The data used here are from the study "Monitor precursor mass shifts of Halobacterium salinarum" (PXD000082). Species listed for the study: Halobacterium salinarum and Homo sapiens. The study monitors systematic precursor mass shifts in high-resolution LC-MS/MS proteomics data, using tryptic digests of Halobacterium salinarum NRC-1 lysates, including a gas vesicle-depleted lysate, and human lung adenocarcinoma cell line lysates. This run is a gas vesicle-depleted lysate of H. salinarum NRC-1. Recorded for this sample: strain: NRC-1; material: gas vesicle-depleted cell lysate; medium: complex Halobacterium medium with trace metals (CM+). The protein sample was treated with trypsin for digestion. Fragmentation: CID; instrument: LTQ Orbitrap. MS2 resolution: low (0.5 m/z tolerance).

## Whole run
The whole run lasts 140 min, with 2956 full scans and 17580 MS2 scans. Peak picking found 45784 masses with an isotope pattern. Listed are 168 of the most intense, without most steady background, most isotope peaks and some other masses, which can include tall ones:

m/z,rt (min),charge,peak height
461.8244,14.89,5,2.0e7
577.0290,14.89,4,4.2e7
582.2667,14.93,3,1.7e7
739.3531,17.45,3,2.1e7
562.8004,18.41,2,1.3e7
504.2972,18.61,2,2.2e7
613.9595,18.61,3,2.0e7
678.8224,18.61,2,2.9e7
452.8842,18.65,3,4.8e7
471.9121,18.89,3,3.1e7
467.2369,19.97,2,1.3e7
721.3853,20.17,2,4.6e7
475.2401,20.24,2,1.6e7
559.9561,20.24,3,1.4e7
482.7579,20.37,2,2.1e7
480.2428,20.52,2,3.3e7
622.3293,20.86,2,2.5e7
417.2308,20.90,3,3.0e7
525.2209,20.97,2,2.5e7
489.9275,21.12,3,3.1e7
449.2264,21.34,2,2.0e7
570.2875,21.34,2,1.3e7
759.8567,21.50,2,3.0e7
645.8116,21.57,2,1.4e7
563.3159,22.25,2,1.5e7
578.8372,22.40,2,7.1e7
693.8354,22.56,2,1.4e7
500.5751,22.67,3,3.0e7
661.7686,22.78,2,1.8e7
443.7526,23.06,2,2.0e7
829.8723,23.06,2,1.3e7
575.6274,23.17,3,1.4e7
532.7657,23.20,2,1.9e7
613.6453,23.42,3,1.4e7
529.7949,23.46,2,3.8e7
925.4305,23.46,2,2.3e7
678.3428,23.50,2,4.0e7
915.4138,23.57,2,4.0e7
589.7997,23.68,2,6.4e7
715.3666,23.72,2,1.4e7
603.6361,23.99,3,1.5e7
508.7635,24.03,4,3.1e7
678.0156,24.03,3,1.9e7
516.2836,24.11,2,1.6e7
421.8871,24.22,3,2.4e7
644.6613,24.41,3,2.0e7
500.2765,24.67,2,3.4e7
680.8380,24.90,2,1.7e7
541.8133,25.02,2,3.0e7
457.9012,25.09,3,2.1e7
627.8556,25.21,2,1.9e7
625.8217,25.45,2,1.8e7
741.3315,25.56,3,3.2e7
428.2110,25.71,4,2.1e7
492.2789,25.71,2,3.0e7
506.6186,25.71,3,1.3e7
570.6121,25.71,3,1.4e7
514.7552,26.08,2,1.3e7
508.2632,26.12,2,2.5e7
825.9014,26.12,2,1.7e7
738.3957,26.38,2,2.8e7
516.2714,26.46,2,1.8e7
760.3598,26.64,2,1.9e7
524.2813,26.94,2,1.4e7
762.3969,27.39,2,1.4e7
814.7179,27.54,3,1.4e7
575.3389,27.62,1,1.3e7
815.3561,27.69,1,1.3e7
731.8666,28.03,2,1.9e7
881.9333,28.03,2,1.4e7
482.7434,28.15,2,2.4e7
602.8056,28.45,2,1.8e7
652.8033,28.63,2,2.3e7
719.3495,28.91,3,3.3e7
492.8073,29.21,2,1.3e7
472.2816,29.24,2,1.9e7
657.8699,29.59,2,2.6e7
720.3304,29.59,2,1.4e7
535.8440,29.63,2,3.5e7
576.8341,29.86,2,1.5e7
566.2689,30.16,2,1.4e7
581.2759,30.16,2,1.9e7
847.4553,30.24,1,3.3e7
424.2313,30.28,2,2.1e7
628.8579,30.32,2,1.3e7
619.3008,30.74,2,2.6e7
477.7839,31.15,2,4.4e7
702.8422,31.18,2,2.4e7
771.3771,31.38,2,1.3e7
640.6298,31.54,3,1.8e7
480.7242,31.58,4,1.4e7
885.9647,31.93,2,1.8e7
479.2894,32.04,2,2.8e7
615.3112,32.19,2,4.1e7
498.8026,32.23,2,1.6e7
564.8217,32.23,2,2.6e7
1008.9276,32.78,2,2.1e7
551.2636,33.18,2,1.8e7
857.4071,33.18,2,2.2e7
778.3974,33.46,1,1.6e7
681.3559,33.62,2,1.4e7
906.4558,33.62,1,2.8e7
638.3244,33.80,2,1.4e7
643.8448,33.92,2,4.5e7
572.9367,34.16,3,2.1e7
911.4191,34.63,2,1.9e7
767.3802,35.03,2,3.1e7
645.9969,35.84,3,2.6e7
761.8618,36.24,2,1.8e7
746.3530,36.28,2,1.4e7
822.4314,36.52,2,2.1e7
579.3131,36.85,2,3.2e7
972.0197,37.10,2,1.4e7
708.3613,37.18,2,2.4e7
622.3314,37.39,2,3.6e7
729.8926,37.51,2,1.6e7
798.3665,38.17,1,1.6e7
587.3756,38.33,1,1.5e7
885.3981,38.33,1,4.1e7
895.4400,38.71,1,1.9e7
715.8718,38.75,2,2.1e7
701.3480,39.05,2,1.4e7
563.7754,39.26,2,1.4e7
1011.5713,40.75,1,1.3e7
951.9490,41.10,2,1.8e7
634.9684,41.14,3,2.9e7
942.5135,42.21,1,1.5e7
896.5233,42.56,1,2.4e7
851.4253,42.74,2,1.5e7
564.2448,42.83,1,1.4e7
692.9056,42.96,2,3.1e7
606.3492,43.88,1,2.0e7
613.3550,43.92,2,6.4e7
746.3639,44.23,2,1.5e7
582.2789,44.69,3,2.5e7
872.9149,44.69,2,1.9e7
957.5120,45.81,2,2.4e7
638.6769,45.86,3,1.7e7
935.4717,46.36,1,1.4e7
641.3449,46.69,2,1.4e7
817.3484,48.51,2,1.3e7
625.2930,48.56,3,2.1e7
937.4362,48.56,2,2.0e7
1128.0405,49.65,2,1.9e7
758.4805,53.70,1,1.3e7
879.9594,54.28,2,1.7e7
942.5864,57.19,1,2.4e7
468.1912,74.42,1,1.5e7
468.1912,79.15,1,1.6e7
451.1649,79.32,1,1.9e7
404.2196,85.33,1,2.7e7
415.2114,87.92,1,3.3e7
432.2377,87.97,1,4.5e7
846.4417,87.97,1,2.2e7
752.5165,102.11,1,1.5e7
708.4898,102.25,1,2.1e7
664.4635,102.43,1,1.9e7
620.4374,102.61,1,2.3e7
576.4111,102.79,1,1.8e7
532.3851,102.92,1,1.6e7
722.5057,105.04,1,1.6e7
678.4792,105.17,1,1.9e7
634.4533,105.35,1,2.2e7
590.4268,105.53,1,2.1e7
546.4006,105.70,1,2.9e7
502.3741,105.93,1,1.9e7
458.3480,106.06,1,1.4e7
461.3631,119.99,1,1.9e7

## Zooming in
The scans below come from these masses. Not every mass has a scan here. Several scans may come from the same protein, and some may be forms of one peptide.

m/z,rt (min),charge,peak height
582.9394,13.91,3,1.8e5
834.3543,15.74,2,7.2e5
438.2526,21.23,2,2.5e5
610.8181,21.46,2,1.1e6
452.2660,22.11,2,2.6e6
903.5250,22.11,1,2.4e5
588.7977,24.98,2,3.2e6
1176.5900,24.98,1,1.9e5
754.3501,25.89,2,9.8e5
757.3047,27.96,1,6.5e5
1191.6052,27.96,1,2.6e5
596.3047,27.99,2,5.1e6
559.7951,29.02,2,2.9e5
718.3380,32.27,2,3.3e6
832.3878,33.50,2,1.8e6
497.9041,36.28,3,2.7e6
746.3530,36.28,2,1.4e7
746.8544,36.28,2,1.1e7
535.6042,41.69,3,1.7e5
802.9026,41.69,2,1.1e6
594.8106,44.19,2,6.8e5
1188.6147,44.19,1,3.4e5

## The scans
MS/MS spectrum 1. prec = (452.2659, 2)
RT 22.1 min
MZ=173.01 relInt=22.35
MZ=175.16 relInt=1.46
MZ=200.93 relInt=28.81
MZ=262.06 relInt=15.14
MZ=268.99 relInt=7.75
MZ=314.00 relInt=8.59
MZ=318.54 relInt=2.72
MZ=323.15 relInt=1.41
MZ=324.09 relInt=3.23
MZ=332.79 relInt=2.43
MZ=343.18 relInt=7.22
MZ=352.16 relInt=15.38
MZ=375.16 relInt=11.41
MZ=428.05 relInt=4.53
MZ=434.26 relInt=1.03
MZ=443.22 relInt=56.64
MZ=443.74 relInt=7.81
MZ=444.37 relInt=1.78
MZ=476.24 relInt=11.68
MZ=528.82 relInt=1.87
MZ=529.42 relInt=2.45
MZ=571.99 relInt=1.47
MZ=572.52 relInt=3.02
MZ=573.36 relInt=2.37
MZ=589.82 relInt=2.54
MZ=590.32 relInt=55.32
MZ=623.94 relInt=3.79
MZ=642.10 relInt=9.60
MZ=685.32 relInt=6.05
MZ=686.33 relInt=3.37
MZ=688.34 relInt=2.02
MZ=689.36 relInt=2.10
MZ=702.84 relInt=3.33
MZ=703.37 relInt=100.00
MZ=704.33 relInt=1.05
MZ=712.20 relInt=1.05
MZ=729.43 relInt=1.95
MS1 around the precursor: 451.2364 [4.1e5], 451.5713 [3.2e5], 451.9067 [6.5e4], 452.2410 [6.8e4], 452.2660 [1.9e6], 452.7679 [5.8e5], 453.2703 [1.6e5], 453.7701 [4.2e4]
Proposed peptide: SLINTISR - high
From: Ribosome maturation protein Sdo1 (sdo1, Q9HQ87)
Fragment matches:
- 262.06: y2
- 375.16: y3
- 476.24: y4
- 590.32: y5
- 703.37: y6
- 352.16: y6^2+
- 200.93: b2
- 314.00: b3
- 428.05: b4
- 529.42: b5
- 642.10: b6
- 729.43: b7
- 685.32: y6-H2O
- 173.01: a2
- 443.22: parent-H2O^2+
- 704.33: y6 isotope

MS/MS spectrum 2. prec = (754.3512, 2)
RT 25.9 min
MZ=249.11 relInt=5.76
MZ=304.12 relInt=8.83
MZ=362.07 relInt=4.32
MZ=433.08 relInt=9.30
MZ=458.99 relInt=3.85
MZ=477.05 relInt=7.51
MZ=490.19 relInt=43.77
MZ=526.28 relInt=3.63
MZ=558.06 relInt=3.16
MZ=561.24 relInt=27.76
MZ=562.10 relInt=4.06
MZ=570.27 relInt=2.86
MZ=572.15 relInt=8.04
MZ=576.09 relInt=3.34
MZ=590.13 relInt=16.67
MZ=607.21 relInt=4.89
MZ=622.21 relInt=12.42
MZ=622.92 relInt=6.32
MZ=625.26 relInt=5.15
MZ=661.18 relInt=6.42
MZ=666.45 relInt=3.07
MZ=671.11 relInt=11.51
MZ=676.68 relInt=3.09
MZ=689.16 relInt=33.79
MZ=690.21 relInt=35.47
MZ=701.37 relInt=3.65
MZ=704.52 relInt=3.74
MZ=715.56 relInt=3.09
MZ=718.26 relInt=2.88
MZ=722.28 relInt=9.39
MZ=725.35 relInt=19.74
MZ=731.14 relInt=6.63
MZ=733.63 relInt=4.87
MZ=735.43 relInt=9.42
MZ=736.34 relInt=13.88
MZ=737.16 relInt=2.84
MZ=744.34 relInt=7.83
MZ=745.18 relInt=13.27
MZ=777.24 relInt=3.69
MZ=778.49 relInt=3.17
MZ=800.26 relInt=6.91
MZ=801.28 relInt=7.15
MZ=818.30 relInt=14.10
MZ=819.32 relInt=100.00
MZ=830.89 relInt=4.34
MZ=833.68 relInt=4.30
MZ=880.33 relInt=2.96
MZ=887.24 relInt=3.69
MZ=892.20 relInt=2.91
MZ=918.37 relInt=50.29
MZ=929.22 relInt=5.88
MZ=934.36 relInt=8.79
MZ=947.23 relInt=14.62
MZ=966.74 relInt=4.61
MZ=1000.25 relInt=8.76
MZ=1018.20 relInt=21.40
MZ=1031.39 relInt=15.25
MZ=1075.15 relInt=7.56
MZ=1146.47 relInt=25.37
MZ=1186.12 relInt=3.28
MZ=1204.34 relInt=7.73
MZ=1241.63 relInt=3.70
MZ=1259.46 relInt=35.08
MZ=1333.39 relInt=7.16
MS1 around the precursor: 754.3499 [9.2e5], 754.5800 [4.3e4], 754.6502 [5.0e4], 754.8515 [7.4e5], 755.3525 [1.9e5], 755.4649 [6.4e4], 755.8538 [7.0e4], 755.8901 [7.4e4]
Proposed peptide: TM(+15.99)IDLVEEAGEER - high
From: Small ribosomal subunit protein eS1 (rps3ae, Q9HRA5)
Fragment matches:
- 304.12: y2
- 433.08: y3
- 490.19: y4
- 561.24: y5
- 690.21: y6
- 819.32: y7
- 918.37: y8
- 1031.39: y9
- 1146.47: y10
- 1259.46: y11
- 249.11: b2
- 362.07: b3
- 477.05: b4
- 590.13: b5
- 689.16: b6
- 818.30: b7
- 947.23: b8
- 1018.20: b9
- 1204.34: b11
- 1333.39: b12
- 1241.63: y11-H2O
- 458.99: b4-H2O
- 572.15: b5-H2O
- 671.11: b6-H2O
- 800.26: b7-H2O
- 929.22: b8-H2O
- 1000.25: b9-H2O
- 745.18: parent-H2O^2+

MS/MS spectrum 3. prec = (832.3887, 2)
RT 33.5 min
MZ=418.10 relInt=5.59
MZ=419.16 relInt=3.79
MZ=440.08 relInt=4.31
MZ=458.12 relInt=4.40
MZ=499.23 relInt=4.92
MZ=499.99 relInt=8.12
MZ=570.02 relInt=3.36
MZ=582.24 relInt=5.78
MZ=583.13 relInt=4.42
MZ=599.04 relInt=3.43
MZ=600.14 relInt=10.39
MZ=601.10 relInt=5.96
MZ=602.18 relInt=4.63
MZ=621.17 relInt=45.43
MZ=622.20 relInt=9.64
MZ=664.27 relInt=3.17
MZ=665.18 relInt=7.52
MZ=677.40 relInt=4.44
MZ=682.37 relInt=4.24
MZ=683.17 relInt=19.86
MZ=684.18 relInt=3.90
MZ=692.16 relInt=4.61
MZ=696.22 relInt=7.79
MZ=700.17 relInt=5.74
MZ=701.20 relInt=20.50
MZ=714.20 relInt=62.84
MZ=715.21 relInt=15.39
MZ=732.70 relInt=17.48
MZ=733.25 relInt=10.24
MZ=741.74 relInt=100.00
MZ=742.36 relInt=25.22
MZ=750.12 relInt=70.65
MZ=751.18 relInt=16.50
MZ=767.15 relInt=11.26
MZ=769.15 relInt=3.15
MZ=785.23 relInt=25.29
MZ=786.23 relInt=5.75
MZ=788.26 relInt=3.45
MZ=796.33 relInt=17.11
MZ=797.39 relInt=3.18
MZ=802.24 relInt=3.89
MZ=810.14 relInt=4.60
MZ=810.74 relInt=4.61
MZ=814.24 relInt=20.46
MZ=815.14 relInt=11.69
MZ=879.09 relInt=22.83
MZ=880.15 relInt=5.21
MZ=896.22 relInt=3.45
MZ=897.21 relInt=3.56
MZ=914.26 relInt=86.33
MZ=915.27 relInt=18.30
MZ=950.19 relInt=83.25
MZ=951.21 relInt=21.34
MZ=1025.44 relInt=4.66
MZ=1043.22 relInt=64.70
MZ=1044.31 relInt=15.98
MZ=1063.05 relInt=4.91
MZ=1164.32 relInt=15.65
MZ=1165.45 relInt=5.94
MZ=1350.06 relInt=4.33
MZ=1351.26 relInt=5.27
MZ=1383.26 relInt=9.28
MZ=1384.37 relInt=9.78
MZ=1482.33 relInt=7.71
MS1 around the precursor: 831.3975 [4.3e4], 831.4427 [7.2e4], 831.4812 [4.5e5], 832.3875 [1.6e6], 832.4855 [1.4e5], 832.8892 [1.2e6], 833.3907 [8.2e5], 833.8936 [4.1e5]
Proposed peptide: AELGETLAEEPDQVY - high
From: Small ribosomal subunit protein eS1 (rps3ae, Q9HRA5)
Fragment matches:
- 621.17: y5
- 750.12: y6
- 879.09: y7
- 950.19: y8
- 1164.32: y10
- 499.99: b5
- 601.10: b6
- 714.20: b7
- 785.23: b8
- 914.26: b9
- 1043.22: b10
- 696.22: b7-H2O
- 767.15: b8-H2O
- 896.22: b9-H2O
- 897.21: b9-NH3
- 1025.44: b10-H2O
- 622.20: y5 isotope
- 715.21: b7 isotope
- 751.18: y6 isotope
- 786.23: b8 isotope
- 880.15: y7 isotope
- 915.27: b9 isotope
- 951.21: y8 isotope
- 1044.31: b10 isotope
- 1165.45: y10 isotope

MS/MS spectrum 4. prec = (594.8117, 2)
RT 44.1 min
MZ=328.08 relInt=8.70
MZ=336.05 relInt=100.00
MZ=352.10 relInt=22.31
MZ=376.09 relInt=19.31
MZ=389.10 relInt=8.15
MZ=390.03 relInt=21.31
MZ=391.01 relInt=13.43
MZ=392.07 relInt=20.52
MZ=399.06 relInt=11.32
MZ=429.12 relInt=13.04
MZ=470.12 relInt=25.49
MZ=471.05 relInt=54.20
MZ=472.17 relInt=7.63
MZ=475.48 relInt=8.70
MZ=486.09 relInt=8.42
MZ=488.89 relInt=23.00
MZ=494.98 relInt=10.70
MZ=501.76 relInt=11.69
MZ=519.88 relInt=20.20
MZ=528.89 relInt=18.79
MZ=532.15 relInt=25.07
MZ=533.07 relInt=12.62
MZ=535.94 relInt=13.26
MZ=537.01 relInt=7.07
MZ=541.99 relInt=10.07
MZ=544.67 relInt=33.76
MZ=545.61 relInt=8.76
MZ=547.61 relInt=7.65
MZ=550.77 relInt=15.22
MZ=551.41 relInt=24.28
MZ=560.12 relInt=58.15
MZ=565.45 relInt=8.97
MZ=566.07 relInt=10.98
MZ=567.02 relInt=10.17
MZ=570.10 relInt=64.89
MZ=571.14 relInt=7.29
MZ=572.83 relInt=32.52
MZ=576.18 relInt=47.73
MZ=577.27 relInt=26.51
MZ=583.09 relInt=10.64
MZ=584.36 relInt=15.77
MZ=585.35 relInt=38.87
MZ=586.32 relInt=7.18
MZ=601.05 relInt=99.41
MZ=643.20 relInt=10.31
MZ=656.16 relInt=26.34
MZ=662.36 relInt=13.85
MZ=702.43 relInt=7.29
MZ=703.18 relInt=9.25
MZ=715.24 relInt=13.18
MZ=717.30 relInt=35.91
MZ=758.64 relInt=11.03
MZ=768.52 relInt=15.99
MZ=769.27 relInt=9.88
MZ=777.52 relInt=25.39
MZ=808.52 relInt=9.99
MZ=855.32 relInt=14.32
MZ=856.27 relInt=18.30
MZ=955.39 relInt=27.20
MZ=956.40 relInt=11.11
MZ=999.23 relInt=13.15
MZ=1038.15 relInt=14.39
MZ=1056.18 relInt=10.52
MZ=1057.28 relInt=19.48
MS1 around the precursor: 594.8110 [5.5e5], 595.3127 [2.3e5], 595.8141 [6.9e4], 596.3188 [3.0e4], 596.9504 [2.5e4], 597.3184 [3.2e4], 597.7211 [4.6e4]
Proposed peptide: FEVLVDPDAAL - high
From: Ribosome maturation protein Sdo1 (sdo1, Q9HQ87)
Fragment matches:
- 389.10: y4
- 486.09: y5
- 601.05: y6
- 376.09: b3
- 488.89: b4
- 703.18: b6
- 1057.28: b10
- 583.09: y6-H2O
- 471.05: b4-H2O
- 570.10: b5-H2O
- 585.35: parent-H2O^2+
- 472.17: b4-H2O isotope
- 571.14: b5-H2O isotope

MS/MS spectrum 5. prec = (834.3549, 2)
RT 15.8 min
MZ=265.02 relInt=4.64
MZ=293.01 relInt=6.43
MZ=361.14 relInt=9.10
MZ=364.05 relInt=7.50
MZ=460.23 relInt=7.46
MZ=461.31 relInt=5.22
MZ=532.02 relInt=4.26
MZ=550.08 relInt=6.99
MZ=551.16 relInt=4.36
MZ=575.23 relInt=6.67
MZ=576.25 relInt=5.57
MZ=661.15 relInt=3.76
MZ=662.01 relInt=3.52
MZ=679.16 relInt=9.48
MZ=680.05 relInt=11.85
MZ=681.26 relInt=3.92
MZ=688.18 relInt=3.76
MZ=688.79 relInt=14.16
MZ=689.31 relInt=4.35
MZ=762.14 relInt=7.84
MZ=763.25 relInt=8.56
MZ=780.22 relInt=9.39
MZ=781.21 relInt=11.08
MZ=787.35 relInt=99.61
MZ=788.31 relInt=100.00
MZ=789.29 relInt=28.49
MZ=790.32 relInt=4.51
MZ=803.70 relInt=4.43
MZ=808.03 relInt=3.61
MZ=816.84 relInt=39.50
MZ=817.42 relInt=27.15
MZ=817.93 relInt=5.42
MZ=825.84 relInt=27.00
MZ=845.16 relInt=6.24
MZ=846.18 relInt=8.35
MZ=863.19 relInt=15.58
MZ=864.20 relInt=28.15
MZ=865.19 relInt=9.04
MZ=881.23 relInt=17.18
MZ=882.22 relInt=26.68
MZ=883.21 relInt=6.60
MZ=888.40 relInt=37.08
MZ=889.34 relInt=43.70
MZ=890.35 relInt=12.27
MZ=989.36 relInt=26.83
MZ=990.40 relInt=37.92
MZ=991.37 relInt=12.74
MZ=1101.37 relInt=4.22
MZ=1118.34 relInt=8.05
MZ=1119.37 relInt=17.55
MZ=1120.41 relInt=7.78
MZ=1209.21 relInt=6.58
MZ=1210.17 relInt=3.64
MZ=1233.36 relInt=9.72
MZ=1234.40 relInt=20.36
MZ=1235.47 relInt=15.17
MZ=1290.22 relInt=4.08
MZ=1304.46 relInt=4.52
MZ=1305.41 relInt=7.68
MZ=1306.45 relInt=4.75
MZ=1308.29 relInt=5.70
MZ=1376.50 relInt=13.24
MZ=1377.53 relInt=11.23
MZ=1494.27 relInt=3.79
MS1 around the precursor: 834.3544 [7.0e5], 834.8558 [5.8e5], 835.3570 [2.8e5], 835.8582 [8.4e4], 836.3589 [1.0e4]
Proposed peptide: YEAADETTPDDVADR - high
From: Pyruvoyl-dependent arginine decarboxylase (pdaD, Q9HNQ0)
Fragment matches:
- 361.14: y3
- 460.23: y4
- 575.23: y5
- 787.35: y7
- 888.40: y8
- 989.36: y9
- 1118.34: y10
- 1233.36: y11
- 1304.46: y12
- 688.79: y13^2+
- 293.01: b2
- 364.05: b3
- 550.08: b5
- 679.16: b6
- 780.22: b7
- 881.23: b8
- 1101.37: y10-NH3
- 532.02: b5-H2O
- 661.15: b6-H2O
- 762.14: b7-H2O
- 863.19: b8-H2O
- 265.02: a2

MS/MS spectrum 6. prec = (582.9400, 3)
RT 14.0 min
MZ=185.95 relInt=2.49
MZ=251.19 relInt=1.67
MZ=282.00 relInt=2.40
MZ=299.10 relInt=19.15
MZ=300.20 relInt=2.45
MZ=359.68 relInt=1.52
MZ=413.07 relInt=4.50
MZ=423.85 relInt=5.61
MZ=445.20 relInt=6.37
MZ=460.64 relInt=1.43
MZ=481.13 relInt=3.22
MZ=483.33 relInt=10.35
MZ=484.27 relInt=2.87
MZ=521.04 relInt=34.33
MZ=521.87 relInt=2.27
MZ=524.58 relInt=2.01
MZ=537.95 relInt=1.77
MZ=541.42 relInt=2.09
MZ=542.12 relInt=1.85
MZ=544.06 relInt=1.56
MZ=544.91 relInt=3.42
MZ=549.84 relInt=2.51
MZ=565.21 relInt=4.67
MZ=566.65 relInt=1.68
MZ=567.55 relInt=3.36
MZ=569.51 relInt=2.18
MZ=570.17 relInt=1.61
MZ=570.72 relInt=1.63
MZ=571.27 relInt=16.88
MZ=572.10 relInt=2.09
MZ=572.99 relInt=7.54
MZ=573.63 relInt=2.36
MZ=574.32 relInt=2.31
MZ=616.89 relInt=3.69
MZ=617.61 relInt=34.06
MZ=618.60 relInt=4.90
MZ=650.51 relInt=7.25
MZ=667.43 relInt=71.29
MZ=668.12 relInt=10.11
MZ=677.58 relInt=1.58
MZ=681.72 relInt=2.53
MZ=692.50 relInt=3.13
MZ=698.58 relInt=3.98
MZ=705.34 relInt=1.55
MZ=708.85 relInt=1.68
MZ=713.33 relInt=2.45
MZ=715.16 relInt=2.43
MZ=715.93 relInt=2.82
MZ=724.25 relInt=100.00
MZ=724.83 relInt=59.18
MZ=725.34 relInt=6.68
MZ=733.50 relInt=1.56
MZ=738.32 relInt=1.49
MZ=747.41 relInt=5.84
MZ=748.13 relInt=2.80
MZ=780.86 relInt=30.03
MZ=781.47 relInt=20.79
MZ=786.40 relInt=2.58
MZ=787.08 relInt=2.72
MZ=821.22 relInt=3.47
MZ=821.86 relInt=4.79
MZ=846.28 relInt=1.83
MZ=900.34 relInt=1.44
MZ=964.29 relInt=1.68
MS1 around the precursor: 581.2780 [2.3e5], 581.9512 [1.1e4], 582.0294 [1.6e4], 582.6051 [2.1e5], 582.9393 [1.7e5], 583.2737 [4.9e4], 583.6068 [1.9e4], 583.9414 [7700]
Proposed peptide: NAINPQM(+15.99)DGAPHPPDR at M+1 - high
From: Ribosome maturation protein Sdo1 (sdo1, Q9HQ87)
Fragment matches:
- 423.85: y8^2+
- 481.13: y9^2+
- 667.43: y12^2+
- 724.25: y13^2+
- 483.33: y13^3+
- 780.86: y14^2+
- 521.04: y14^3+
- 185.95: b2
- 299.10: b3
- 786.40: b15^2+

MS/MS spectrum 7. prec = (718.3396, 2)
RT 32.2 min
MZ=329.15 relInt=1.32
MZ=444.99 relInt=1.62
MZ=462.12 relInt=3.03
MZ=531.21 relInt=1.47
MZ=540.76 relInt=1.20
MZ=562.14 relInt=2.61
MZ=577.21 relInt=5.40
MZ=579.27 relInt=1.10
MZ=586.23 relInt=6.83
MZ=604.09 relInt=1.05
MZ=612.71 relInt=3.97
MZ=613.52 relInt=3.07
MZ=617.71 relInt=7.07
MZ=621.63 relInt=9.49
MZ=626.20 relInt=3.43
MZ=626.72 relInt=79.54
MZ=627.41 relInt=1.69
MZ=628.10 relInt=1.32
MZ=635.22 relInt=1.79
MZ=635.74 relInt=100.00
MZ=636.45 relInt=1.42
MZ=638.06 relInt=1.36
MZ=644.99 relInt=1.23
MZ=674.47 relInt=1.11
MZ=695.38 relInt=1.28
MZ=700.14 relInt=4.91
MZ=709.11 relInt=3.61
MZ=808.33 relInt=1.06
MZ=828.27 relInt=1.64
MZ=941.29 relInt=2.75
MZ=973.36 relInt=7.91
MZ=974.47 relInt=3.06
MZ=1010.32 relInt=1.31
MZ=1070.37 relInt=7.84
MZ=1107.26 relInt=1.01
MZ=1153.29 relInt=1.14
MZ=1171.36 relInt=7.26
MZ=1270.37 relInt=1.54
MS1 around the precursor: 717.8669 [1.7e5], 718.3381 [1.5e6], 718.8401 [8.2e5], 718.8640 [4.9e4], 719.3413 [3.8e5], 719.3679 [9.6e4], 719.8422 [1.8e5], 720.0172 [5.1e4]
Proposed peptide: GDRPAESDLETVF - high
From: Ribosome maturation protein Sdo1 (sdo1, Q9HQ87)
Fragment matches:
- 626.20: b6
- 828.27: b8
- 941.29: b9
- 1070.37: b10
- 1171.36: b11
- 586.23: b11^2+
- 635.74: b12^2+
- 577.21: b11-H2O^2+
- 626.72: b12-H2O^2+
- 709.11: parent-H2O^2+

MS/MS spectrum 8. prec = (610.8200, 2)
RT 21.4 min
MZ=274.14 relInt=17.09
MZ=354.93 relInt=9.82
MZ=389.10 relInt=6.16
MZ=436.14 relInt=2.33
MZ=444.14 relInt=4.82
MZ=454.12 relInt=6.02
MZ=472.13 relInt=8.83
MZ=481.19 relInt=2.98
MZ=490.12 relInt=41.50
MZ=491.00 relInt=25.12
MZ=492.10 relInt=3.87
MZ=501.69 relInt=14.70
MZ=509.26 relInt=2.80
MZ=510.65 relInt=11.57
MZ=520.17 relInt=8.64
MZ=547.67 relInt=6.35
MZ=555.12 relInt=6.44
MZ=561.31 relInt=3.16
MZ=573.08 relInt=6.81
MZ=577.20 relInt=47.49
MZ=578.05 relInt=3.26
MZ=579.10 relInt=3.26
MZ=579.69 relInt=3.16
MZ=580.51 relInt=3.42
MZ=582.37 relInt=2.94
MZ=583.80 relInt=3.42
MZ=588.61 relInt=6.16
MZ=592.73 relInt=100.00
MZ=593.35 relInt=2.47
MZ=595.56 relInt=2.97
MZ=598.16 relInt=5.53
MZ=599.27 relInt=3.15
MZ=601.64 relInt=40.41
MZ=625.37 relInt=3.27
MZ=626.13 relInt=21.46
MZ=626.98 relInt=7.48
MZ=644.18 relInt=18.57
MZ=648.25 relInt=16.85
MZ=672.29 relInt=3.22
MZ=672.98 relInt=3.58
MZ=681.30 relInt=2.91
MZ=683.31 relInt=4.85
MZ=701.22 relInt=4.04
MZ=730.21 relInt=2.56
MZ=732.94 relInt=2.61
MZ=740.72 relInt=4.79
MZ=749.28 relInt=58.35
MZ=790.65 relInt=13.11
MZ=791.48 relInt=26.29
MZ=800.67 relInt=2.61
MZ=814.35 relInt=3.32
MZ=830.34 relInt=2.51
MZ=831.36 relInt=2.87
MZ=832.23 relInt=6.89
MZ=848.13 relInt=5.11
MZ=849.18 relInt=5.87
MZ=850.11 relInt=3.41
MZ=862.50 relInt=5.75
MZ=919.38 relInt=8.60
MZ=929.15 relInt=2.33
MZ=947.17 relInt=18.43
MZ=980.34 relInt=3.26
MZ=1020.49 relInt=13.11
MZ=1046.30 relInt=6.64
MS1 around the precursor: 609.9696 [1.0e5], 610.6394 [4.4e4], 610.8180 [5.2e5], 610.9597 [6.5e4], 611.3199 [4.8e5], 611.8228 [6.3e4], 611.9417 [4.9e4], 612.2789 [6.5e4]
Proposed peptide: VTTGITAGMDVR - high
From: Pyruvoyl-dependent arginine decarboxylase (pdaD, Q9HNQ0)
Fragment matches:
- 389.10: y3
- 520.17: y4
- 577.20: y5
- 648.25: y6
- 749.28: y7
- 862.50: y8
- 919.38: y9
- 1020.49: y10
- 510.65: y10^2+
- 472.13: b5
- 644.18: b7
- 701.22: b8
- 832.23: b9
- 947.17: b10
- 1046.30: b11
- 501.69: y10-H2O^2+
- 454.12: b5-H2O
- 626.13: b7-H2O
- 683.31: b8-H2O
- 814.35: b9-H2O
- 444.14: a5
- 274.14: y2 or a3
- 601.64: parent-H2O^2+
- 578.05: y5 isotope
- 626.98: b7-H2O isotope

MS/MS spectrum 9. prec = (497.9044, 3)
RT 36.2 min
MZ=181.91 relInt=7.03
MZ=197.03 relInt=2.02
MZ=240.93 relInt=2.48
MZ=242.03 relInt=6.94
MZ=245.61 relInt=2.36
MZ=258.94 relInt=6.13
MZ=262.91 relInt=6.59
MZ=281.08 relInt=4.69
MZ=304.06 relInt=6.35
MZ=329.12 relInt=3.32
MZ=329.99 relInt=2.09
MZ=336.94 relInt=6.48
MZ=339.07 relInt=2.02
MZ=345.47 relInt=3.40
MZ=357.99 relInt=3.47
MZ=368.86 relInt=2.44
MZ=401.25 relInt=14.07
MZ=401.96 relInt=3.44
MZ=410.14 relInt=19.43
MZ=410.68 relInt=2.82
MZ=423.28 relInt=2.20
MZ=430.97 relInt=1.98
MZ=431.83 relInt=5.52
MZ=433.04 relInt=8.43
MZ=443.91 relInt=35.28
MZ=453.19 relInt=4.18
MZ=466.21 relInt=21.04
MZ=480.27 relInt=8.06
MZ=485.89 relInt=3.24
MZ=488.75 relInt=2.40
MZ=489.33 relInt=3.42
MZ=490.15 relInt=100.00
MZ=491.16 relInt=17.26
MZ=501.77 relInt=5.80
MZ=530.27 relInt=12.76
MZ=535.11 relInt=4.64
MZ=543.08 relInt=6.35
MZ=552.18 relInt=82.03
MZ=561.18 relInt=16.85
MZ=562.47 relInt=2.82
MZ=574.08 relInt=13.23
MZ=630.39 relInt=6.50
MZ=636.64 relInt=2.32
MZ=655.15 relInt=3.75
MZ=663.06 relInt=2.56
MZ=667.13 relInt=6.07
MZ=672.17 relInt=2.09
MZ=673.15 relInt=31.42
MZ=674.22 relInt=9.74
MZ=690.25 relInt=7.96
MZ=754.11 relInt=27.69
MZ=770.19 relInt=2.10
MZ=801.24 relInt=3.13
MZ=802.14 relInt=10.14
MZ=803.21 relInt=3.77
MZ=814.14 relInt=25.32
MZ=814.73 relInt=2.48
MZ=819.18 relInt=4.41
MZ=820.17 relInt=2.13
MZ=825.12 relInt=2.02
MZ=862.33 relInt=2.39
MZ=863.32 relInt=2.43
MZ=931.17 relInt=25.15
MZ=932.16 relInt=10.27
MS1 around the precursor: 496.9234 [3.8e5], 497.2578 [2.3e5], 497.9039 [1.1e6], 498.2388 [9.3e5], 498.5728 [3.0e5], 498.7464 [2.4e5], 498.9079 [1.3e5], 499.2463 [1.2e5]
Relative to scan 2, the neutral mass is about 16.00 Da lighter. Recurring here: scan 2's y2, y3, y4, y5, y6 and y7. Moved by the same mass: scan 2's b5 to 574.08, b6 to 673.15, b7 to 802.14, b8 to 931.17.
Proposed peptide: TMIDLVEEAGEER - high
From: Small ribosomal subunit protein eS1 (rps3ae, Q9HRA5)
Fragment matches:
- 304.06: y2
- 433.04: y3
- 490.15: y4
- 561.18: y5
- 690.25: y6
- 345.47: y6^2+
- 819.18: y7
- 410.14: y7^2+
- 574.08: b5
- 673.15: b6
- 802.14: b7
- 931.17: b8
- 466.21: b8^2+
- 530.27: b10^2+
- 543.08: y5-H2O
- 401.25: y7-H2O^2+ or b7^2+
- 491.16: y4 isotope
- 674.22: b6 isotope
- 803.21: b7 isotope
- 820.17: y7 isotope
- 932.16: b8 isotope

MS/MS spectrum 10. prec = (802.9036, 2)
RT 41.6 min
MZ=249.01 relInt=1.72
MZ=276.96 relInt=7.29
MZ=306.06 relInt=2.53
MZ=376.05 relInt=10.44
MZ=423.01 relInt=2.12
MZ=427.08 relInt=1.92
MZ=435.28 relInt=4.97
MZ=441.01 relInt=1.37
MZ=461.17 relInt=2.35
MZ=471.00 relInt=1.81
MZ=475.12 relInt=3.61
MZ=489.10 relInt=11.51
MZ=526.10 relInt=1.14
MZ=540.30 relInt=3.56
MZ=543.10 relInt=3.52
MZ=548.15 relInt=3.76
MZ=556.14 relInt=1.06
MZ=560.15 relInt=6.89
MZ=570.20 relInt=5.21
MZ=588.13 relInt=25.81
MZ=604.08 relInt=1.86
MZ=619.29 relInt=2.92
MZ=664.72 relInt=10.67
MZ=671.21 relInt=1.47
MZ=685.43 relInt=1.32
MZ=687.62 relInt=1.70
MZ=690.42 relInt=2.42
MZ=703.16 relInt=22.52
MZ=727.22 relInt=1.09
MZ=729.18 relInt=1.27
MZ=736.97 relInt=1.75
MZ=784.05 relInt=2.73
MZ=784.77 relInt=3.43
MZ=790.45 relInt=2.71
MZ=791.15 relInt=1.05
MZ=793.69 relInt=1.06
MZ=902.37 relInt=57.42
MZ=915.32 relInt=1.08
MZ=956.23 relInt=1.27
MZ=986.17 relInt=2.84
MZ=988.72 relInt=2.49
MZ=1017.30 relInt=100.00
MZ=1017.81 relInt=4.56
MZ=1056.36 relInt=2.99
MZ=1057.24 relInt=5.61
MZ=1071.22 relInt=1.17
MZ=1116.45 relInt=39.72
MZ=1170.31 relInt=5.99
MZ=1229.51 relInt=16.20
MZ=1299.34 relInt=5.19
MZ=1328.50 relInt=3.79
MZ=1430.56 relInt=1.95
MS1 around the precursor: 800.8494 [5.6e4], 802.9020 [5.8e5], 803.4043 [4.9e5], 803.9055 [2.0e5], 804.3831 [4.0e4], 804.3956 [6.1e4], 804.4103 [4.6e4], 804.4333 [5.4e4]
Compared with scan 4, the neutral mass is about 416.18 Da heavier. Recurring here: scan 4's b3, b4, b6 and b10. Shifted by that mass: that scan's y5 to 902.37 (y8 here), y6 to 1017.30 (y9 here).
Proposed peptide: FEVLVDPDAALEMR - high
From: Ribosome maturation protein Sdo1 (sdo1, Q9HQ87)
Fragment matches:
- 306.06: y2
- 435.28: y3
- 548.15: y4
- 619.29: y5
- 690.42: y6
- 902.37: y8
- 1017.30: y9
- 1116.45: y10
- 1229.51: y11
- 1328.50: y12
- 664.72: y12^2+
- 276.96: b2
- 376.05: b3
- 489.10: b4
- 588.13: b5
- 703.16: b6
- 915.32: b8
- 986.17: b9
- 1057.24: b10
- 1170.31: b11
- 1299.34: b12
- 1430.56: b13
- 570.20: b5-H2O
- 461.17: a4
- 560.15: a5

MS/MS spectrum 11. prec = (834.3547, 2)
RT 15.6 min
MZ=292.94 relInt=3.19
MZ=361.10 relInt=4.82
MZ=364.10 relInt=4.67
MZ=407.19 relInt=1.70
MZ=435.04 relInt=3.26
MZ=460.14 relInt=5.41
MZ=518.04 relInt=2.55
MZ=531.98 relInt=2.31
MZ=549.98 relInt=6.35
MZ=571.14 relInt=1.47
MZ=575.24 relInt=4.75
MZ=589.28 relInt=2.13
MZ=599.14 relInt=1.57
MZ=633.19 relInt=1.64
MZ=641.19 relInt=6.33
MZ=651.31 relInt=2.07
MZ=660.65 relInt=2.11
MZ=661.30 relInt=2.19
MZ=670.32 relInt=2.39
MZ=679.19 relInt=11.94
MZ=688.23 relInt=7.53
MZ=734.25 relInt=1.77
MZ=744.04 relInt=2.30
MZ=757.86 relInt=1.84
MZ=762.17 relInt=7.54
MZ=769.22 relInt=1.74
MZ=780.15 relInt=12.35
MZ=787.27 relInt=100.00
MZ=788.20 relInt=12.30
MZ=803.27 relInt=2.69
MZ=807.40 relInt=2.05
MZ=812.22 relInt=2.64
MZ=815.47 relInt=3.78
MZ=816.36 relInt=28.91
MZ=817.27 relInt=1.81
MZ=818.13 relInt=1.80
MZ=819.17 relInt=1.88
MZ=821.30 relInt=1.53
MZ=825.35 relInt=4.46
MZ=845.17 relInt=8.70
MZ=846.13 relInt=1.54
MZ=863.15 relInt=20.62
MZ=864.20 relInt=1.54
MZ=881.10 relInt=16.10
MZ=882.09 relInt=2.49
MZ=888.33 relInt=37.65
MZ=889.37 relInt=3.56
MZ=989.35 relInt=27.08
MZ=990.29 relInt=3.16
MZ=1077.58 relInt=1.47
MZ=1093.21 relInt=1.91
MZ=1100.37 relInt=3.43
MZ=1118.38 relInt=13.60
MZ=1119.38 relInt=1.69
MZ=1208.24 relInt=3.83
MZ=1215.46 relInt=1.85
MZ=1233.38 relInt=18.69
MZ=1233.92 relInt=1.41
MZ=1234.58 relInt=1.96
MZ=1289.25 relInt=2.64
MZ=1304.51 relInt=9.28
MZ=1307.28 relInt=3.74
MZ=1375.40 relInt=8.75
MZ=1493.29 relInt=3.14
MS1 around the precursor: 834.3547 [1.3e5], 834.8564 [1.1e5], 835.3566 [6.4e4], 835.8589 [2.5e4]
The same precursor as scan 5 and at about the same time. The peaks in common include scan 5's y4, y5, y7, y8, y9, y10, y11 and y12.
Proposed peptide: YEAADETTPDDVADR - high
From: Pyruvoyl-dependent arginine decarboxylase (pdaD, Q9HNQ0)
Fragment matches:
- 361.10: y3
- 460.14: y4
- 575.24: y5
- 787.27: y7
- 888.33: y8
- 989.35: y9
- 1118.38: y10
- 1233.38: y11
- 1304.51: y12
- 1375.40: y13
- 688.23: y13^2+
- 292.94: b2
- 364.10: b3
- 435.04: b4
- 549.98: b5
- 679.19: b6
- 780.15: b7
- 881.10: b8
- 1208.24: b11
- 1307.28: b12
- 769.22: y7-H2O
- 1100.37: y10-H2O
- 531.98: b5-H2O
- 762.17: b7-H2O
- 863.15: b8-H2O
- 651.31: a6
- 825.35: parent-H2O^2+
- 788.20: y7 isotope
- 882.09: b8 isotope
- 889.37: y8 isotope
- 990.29: y9 isotope
- 1119.38: y10 isotope

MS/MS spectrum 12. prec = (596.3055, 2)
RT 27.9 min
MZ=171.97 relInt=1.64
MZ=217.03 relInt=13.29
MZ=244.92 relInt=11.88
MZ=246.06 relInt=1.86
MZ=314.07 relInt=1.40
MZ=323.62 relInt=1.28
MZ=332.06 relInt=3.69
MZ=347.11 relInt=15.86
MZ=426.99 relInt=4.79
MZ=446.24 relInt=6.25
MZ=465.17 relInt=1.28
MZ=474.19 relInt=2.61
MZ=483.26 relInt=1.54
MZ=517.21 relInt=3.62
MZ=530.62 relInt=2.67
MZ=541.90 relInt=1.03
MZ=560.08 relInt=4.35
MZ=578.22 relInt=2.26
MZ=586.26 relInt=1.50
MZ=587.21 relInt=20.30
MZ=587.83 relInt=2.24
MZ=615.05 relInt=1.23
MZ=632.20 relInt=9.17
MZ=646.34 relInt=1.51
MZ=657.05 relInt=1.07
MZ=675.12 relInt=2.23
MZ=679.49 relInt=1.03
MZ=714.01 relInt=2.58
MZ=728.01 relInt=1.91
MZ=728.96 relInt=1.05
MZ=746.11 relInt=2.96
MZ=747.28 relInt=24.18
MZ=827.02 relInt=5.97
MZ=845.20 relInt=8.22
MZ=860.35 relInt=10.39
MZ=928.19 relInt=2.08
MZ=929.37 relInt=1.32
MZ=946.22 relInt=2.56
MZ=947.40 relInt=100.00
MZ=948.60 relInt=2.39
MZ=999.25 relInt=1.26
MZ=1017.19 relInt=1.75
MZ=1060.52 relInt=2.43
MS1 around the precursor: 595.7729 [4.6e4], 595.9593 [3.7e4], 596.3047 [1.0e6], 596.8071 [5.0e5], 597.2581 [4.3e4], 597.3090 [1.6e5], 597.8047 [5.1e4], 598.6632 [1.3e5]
Proposed peptide: MISLDDAVTAR - high
From: Ribosome maturation protein Sdo1 (sdo1, Q9HQ87)
Fragment matches:
- 347.11: y3
- 446.24: y4
- 517.21: y5
- 632.20: y6
- 747.28: y7
- 860.35: y8
- 947.40: y9
- 474.19: y9^2+
- 1060.52: y10
- 530.62: y10^2+
- 244.92: b2
- 332.06: b3
- 560.08: b5
- 675.12: b6
- 746.11: b7
- 845.20: b8
- 946.22: b9
- 426.99: b4-H2O
- 928.19: b9-H2O
- 217.03: a2
- 587.21: parent-H2O^2+
- 948.60: y9 isotope

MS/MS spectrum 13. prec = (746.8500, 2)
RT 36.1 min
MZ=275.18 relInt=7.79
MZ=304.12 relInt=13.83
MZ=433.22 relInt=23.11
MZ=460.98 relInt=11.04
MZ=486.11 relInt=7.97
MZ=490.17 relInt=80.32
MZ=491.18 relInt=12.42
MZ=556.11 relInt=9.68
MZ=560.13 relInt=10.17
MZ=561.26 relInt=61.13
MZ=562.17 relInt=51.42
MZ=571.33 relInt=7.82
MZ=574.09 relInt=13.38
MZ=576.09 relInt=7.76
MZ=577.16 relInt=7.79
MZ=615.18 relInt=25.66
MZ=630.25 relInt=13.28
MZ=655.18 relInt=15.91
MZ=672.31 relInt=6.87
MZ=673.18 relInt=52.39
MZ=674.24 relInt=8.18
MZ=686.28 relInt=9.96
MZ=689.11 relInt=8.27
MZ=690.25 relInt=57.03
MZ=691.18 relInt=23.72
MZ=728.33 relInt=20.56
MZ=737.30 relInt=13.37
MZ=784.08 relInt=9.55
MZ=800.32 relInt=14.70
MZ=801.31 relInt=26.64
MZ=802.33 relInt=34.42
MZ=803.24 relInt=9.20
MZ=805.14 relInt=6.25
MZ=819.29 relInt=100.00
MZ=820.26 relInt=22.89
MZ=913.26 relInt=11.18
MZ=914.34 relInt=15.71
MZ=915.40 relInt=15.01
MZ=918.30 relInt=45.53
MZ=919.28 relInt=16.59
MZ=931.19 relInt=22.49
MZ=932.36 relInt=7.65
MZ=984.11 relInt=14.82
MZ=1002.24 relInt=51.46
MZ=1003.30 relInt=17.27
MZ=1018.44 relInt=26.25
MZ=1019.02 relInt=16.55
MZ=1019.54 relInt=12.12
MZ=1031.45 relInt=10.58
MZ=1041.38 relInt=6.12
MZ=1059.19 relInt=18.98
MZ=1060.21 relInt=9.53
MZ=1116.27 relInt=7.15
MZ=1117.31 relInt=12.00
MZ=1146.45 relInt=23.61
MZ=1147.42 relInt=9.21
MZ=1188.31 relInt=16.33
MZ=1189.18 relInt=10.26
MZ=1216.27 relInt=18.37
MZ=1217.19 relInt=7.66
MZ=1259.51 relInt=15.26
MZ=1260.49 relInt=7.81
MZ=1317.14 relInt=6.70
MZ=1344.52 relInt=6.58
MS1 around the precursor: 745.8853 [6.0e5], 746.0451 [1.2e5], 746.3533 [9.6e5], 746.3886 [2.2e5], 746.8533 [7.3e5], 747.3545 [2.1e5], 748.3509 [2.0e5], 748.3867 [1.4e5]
Proposed peptide: TMIDLVEEAGEER at M+1 - fairly high
From: Small ribosomal subunit protein eS1 (rps3ae, Q9HRA5)
Fragment matches:
- 304.12: y2
- 433.22: y3
- 490.17: y4
- 561.26: y5
- 690.25: y6
- 819.29: y7
- 918.30: y8
- 1031.45: y9
- 1146.45: y10
- 1259.51: y11
- 630.25: y11^2+
- 460.98: b4
- 574.09: b5
- 673.18: b6
- 802.33: b7
- 931.19: b8
- 1002.24: b9
- 1188.31: b11
- 672.31: y6-H2O
- 801.31: y7-H2O
- 556.11: b5-H2O
- 655.18: b6-H2O
- 913.26: b8-H2O
- 1041.38: b10-H2O
- 737.30: parent-H2O^2+
- 491.18: y4 isotope
- 674.24: b6 isotope
- 691.18: y6 isotope
- 803.24: b7 isotope
- 820.26: y7 isotope
- 919.28: y8 isotope
- 932.36: b8 isotope
- 1003.30: b9 isotope
- 1147.42: y10 isotope
- 1189.18: b11 isotope
- 1260.49: y11 isotope

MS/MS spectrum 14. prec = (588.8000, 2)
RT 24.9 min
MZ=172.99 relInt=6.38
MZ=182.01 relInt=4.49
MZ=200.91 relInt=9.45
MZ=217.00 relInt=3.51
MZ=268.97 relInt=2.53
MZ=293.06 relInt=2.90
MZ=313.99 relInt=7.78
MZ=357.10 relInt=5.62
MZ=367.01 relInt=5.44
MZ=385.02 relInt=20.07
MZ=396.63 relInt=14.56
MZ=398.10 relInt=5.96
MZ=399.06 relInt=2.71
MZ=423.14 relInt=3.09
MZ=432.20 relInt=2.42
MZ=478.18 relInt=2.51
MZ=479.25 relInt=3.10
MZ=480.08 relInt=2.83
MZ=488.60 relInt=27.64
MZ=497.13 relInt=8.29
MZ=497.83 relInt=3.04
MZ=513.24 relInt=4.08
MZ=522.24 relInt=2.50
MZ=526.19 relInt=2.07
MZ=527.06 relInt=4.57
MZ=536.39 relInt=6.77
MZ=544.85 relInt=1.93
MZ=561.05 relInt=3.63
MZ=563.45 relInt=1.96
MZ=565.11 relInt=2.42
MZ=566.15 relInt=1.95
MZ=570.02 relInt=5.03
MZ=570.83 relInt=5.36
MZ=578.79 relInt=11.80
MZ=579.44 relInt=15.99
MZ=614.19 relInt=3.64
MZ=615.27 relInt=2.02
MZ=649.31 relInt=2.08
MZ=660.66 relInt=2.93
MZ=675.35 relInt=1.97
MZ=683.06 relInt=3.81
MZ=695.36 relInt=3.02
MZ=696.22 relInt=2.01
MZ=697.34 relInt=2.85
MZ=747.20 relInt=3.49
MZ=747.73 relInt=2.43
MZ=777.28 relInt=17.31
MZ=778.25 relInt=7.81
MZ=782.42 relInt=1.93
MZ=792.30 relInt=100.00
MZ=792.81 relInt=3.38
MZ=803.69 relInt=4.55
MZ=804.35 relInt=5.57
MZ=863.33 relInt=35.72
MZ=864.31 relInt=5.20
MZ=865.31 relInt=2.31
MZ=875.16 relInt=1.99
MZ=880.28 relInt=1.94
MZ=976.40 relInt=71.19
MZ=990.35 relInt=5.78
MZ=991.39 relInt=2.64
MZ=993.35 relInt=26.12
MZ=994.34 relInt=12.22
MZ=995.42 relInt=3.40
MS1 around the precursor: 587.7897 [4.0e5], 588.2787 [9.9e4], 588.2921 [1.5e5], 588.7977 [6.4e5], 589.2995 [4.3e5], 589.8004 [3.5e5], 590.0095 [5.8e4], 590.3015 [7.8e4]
Proposed peptide: TVLAPEEFDR - high
From: Small ribosomal subunit protein eS1 (rps3ae, Q9HRA5)
Fragment matches:
- 792.30: y6
- 396.63: y6^2+
- 863.33: y7
- 976.40: y8
- 488.60: y8^2+
- 200.91: b2
- 313.99: b3
- 385.02: b4
- 367.01: b4-H2O
- 172.99: a2
- 357.10: a4
- 579.44: parent-H2O^2+
- 864.31: y7 isotope

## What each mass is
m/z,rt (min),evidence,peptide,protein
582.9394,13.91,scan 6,NAINPQM(+15.99)DGAPHPPDR at M+1,sdo1
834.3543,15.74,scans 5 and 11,YEAADETTPDDVADR,pdaD
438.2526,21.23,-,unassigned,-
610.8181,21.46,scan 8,VTTGITAGMDVR,pdaD
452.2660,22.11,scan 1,SLINTISR,sdo1
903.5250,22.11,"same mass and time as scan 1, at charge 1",SLINTISR,sdo1
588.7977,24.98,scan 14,TVLAPEEFDR,rps3ae
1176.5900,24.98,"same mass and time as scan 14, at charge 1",TVLAPEEFDR,rps3ae
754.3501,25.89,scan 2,TM(+15.99)IDLVEEAGEER,rps3ae
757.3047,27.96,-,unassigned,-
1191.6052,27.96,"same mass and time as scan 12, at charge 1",MISLDDAVTAR,sdo1
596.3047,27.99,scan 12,MISLDDAVTAR,sdo1
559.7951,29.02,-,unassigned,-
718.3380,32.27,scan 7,GDRPAESDLETVF,sdo1
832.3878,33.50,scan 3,AELGETLAEEPDQVY,rps3ae
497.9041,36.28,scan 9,TMIDLVEEAGEER,rps3ae
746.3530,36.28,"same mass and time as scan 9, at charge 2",TMIDLVEEAGEER,rps3ae
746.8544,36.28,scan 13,TMIDLVEEAGEER at M+1,rps3ae
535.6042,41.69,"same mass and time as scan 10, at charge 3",FEVLVDPDAALEMR,sdo1
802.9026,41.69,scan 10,FEVLVDPDAALEMR,sdo1
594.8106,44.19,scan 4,FEVLVDPDAAL,sdo1
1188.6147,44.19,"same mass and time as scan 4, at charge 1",FEVLVDPDAAL,sdo1

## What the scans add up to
- Scans 1, 4, 6, 7, 10 and 12: 6 peptides of Ribosome maturation protein Sdo1 (sdo1, Q9HQ87). These scans cover residues 1-11, 19-32, 56-68 and 103-126 of its 241 residues.
- Scans 2, 3, 9, 13 and 14: 3 peptides of Small ribosomal subunit protein eS1 (rps3ae, Q9HRA5). These scans cover residues 17-41 and 136-148 of its 206 residues.
- Scans 5, 8 and 11: 2 peptides of Pyruvoyl-dependent arginine decarboxylase (pdaD, Q9HNQ0). These scans cover residues 95-121 of its 160 residues.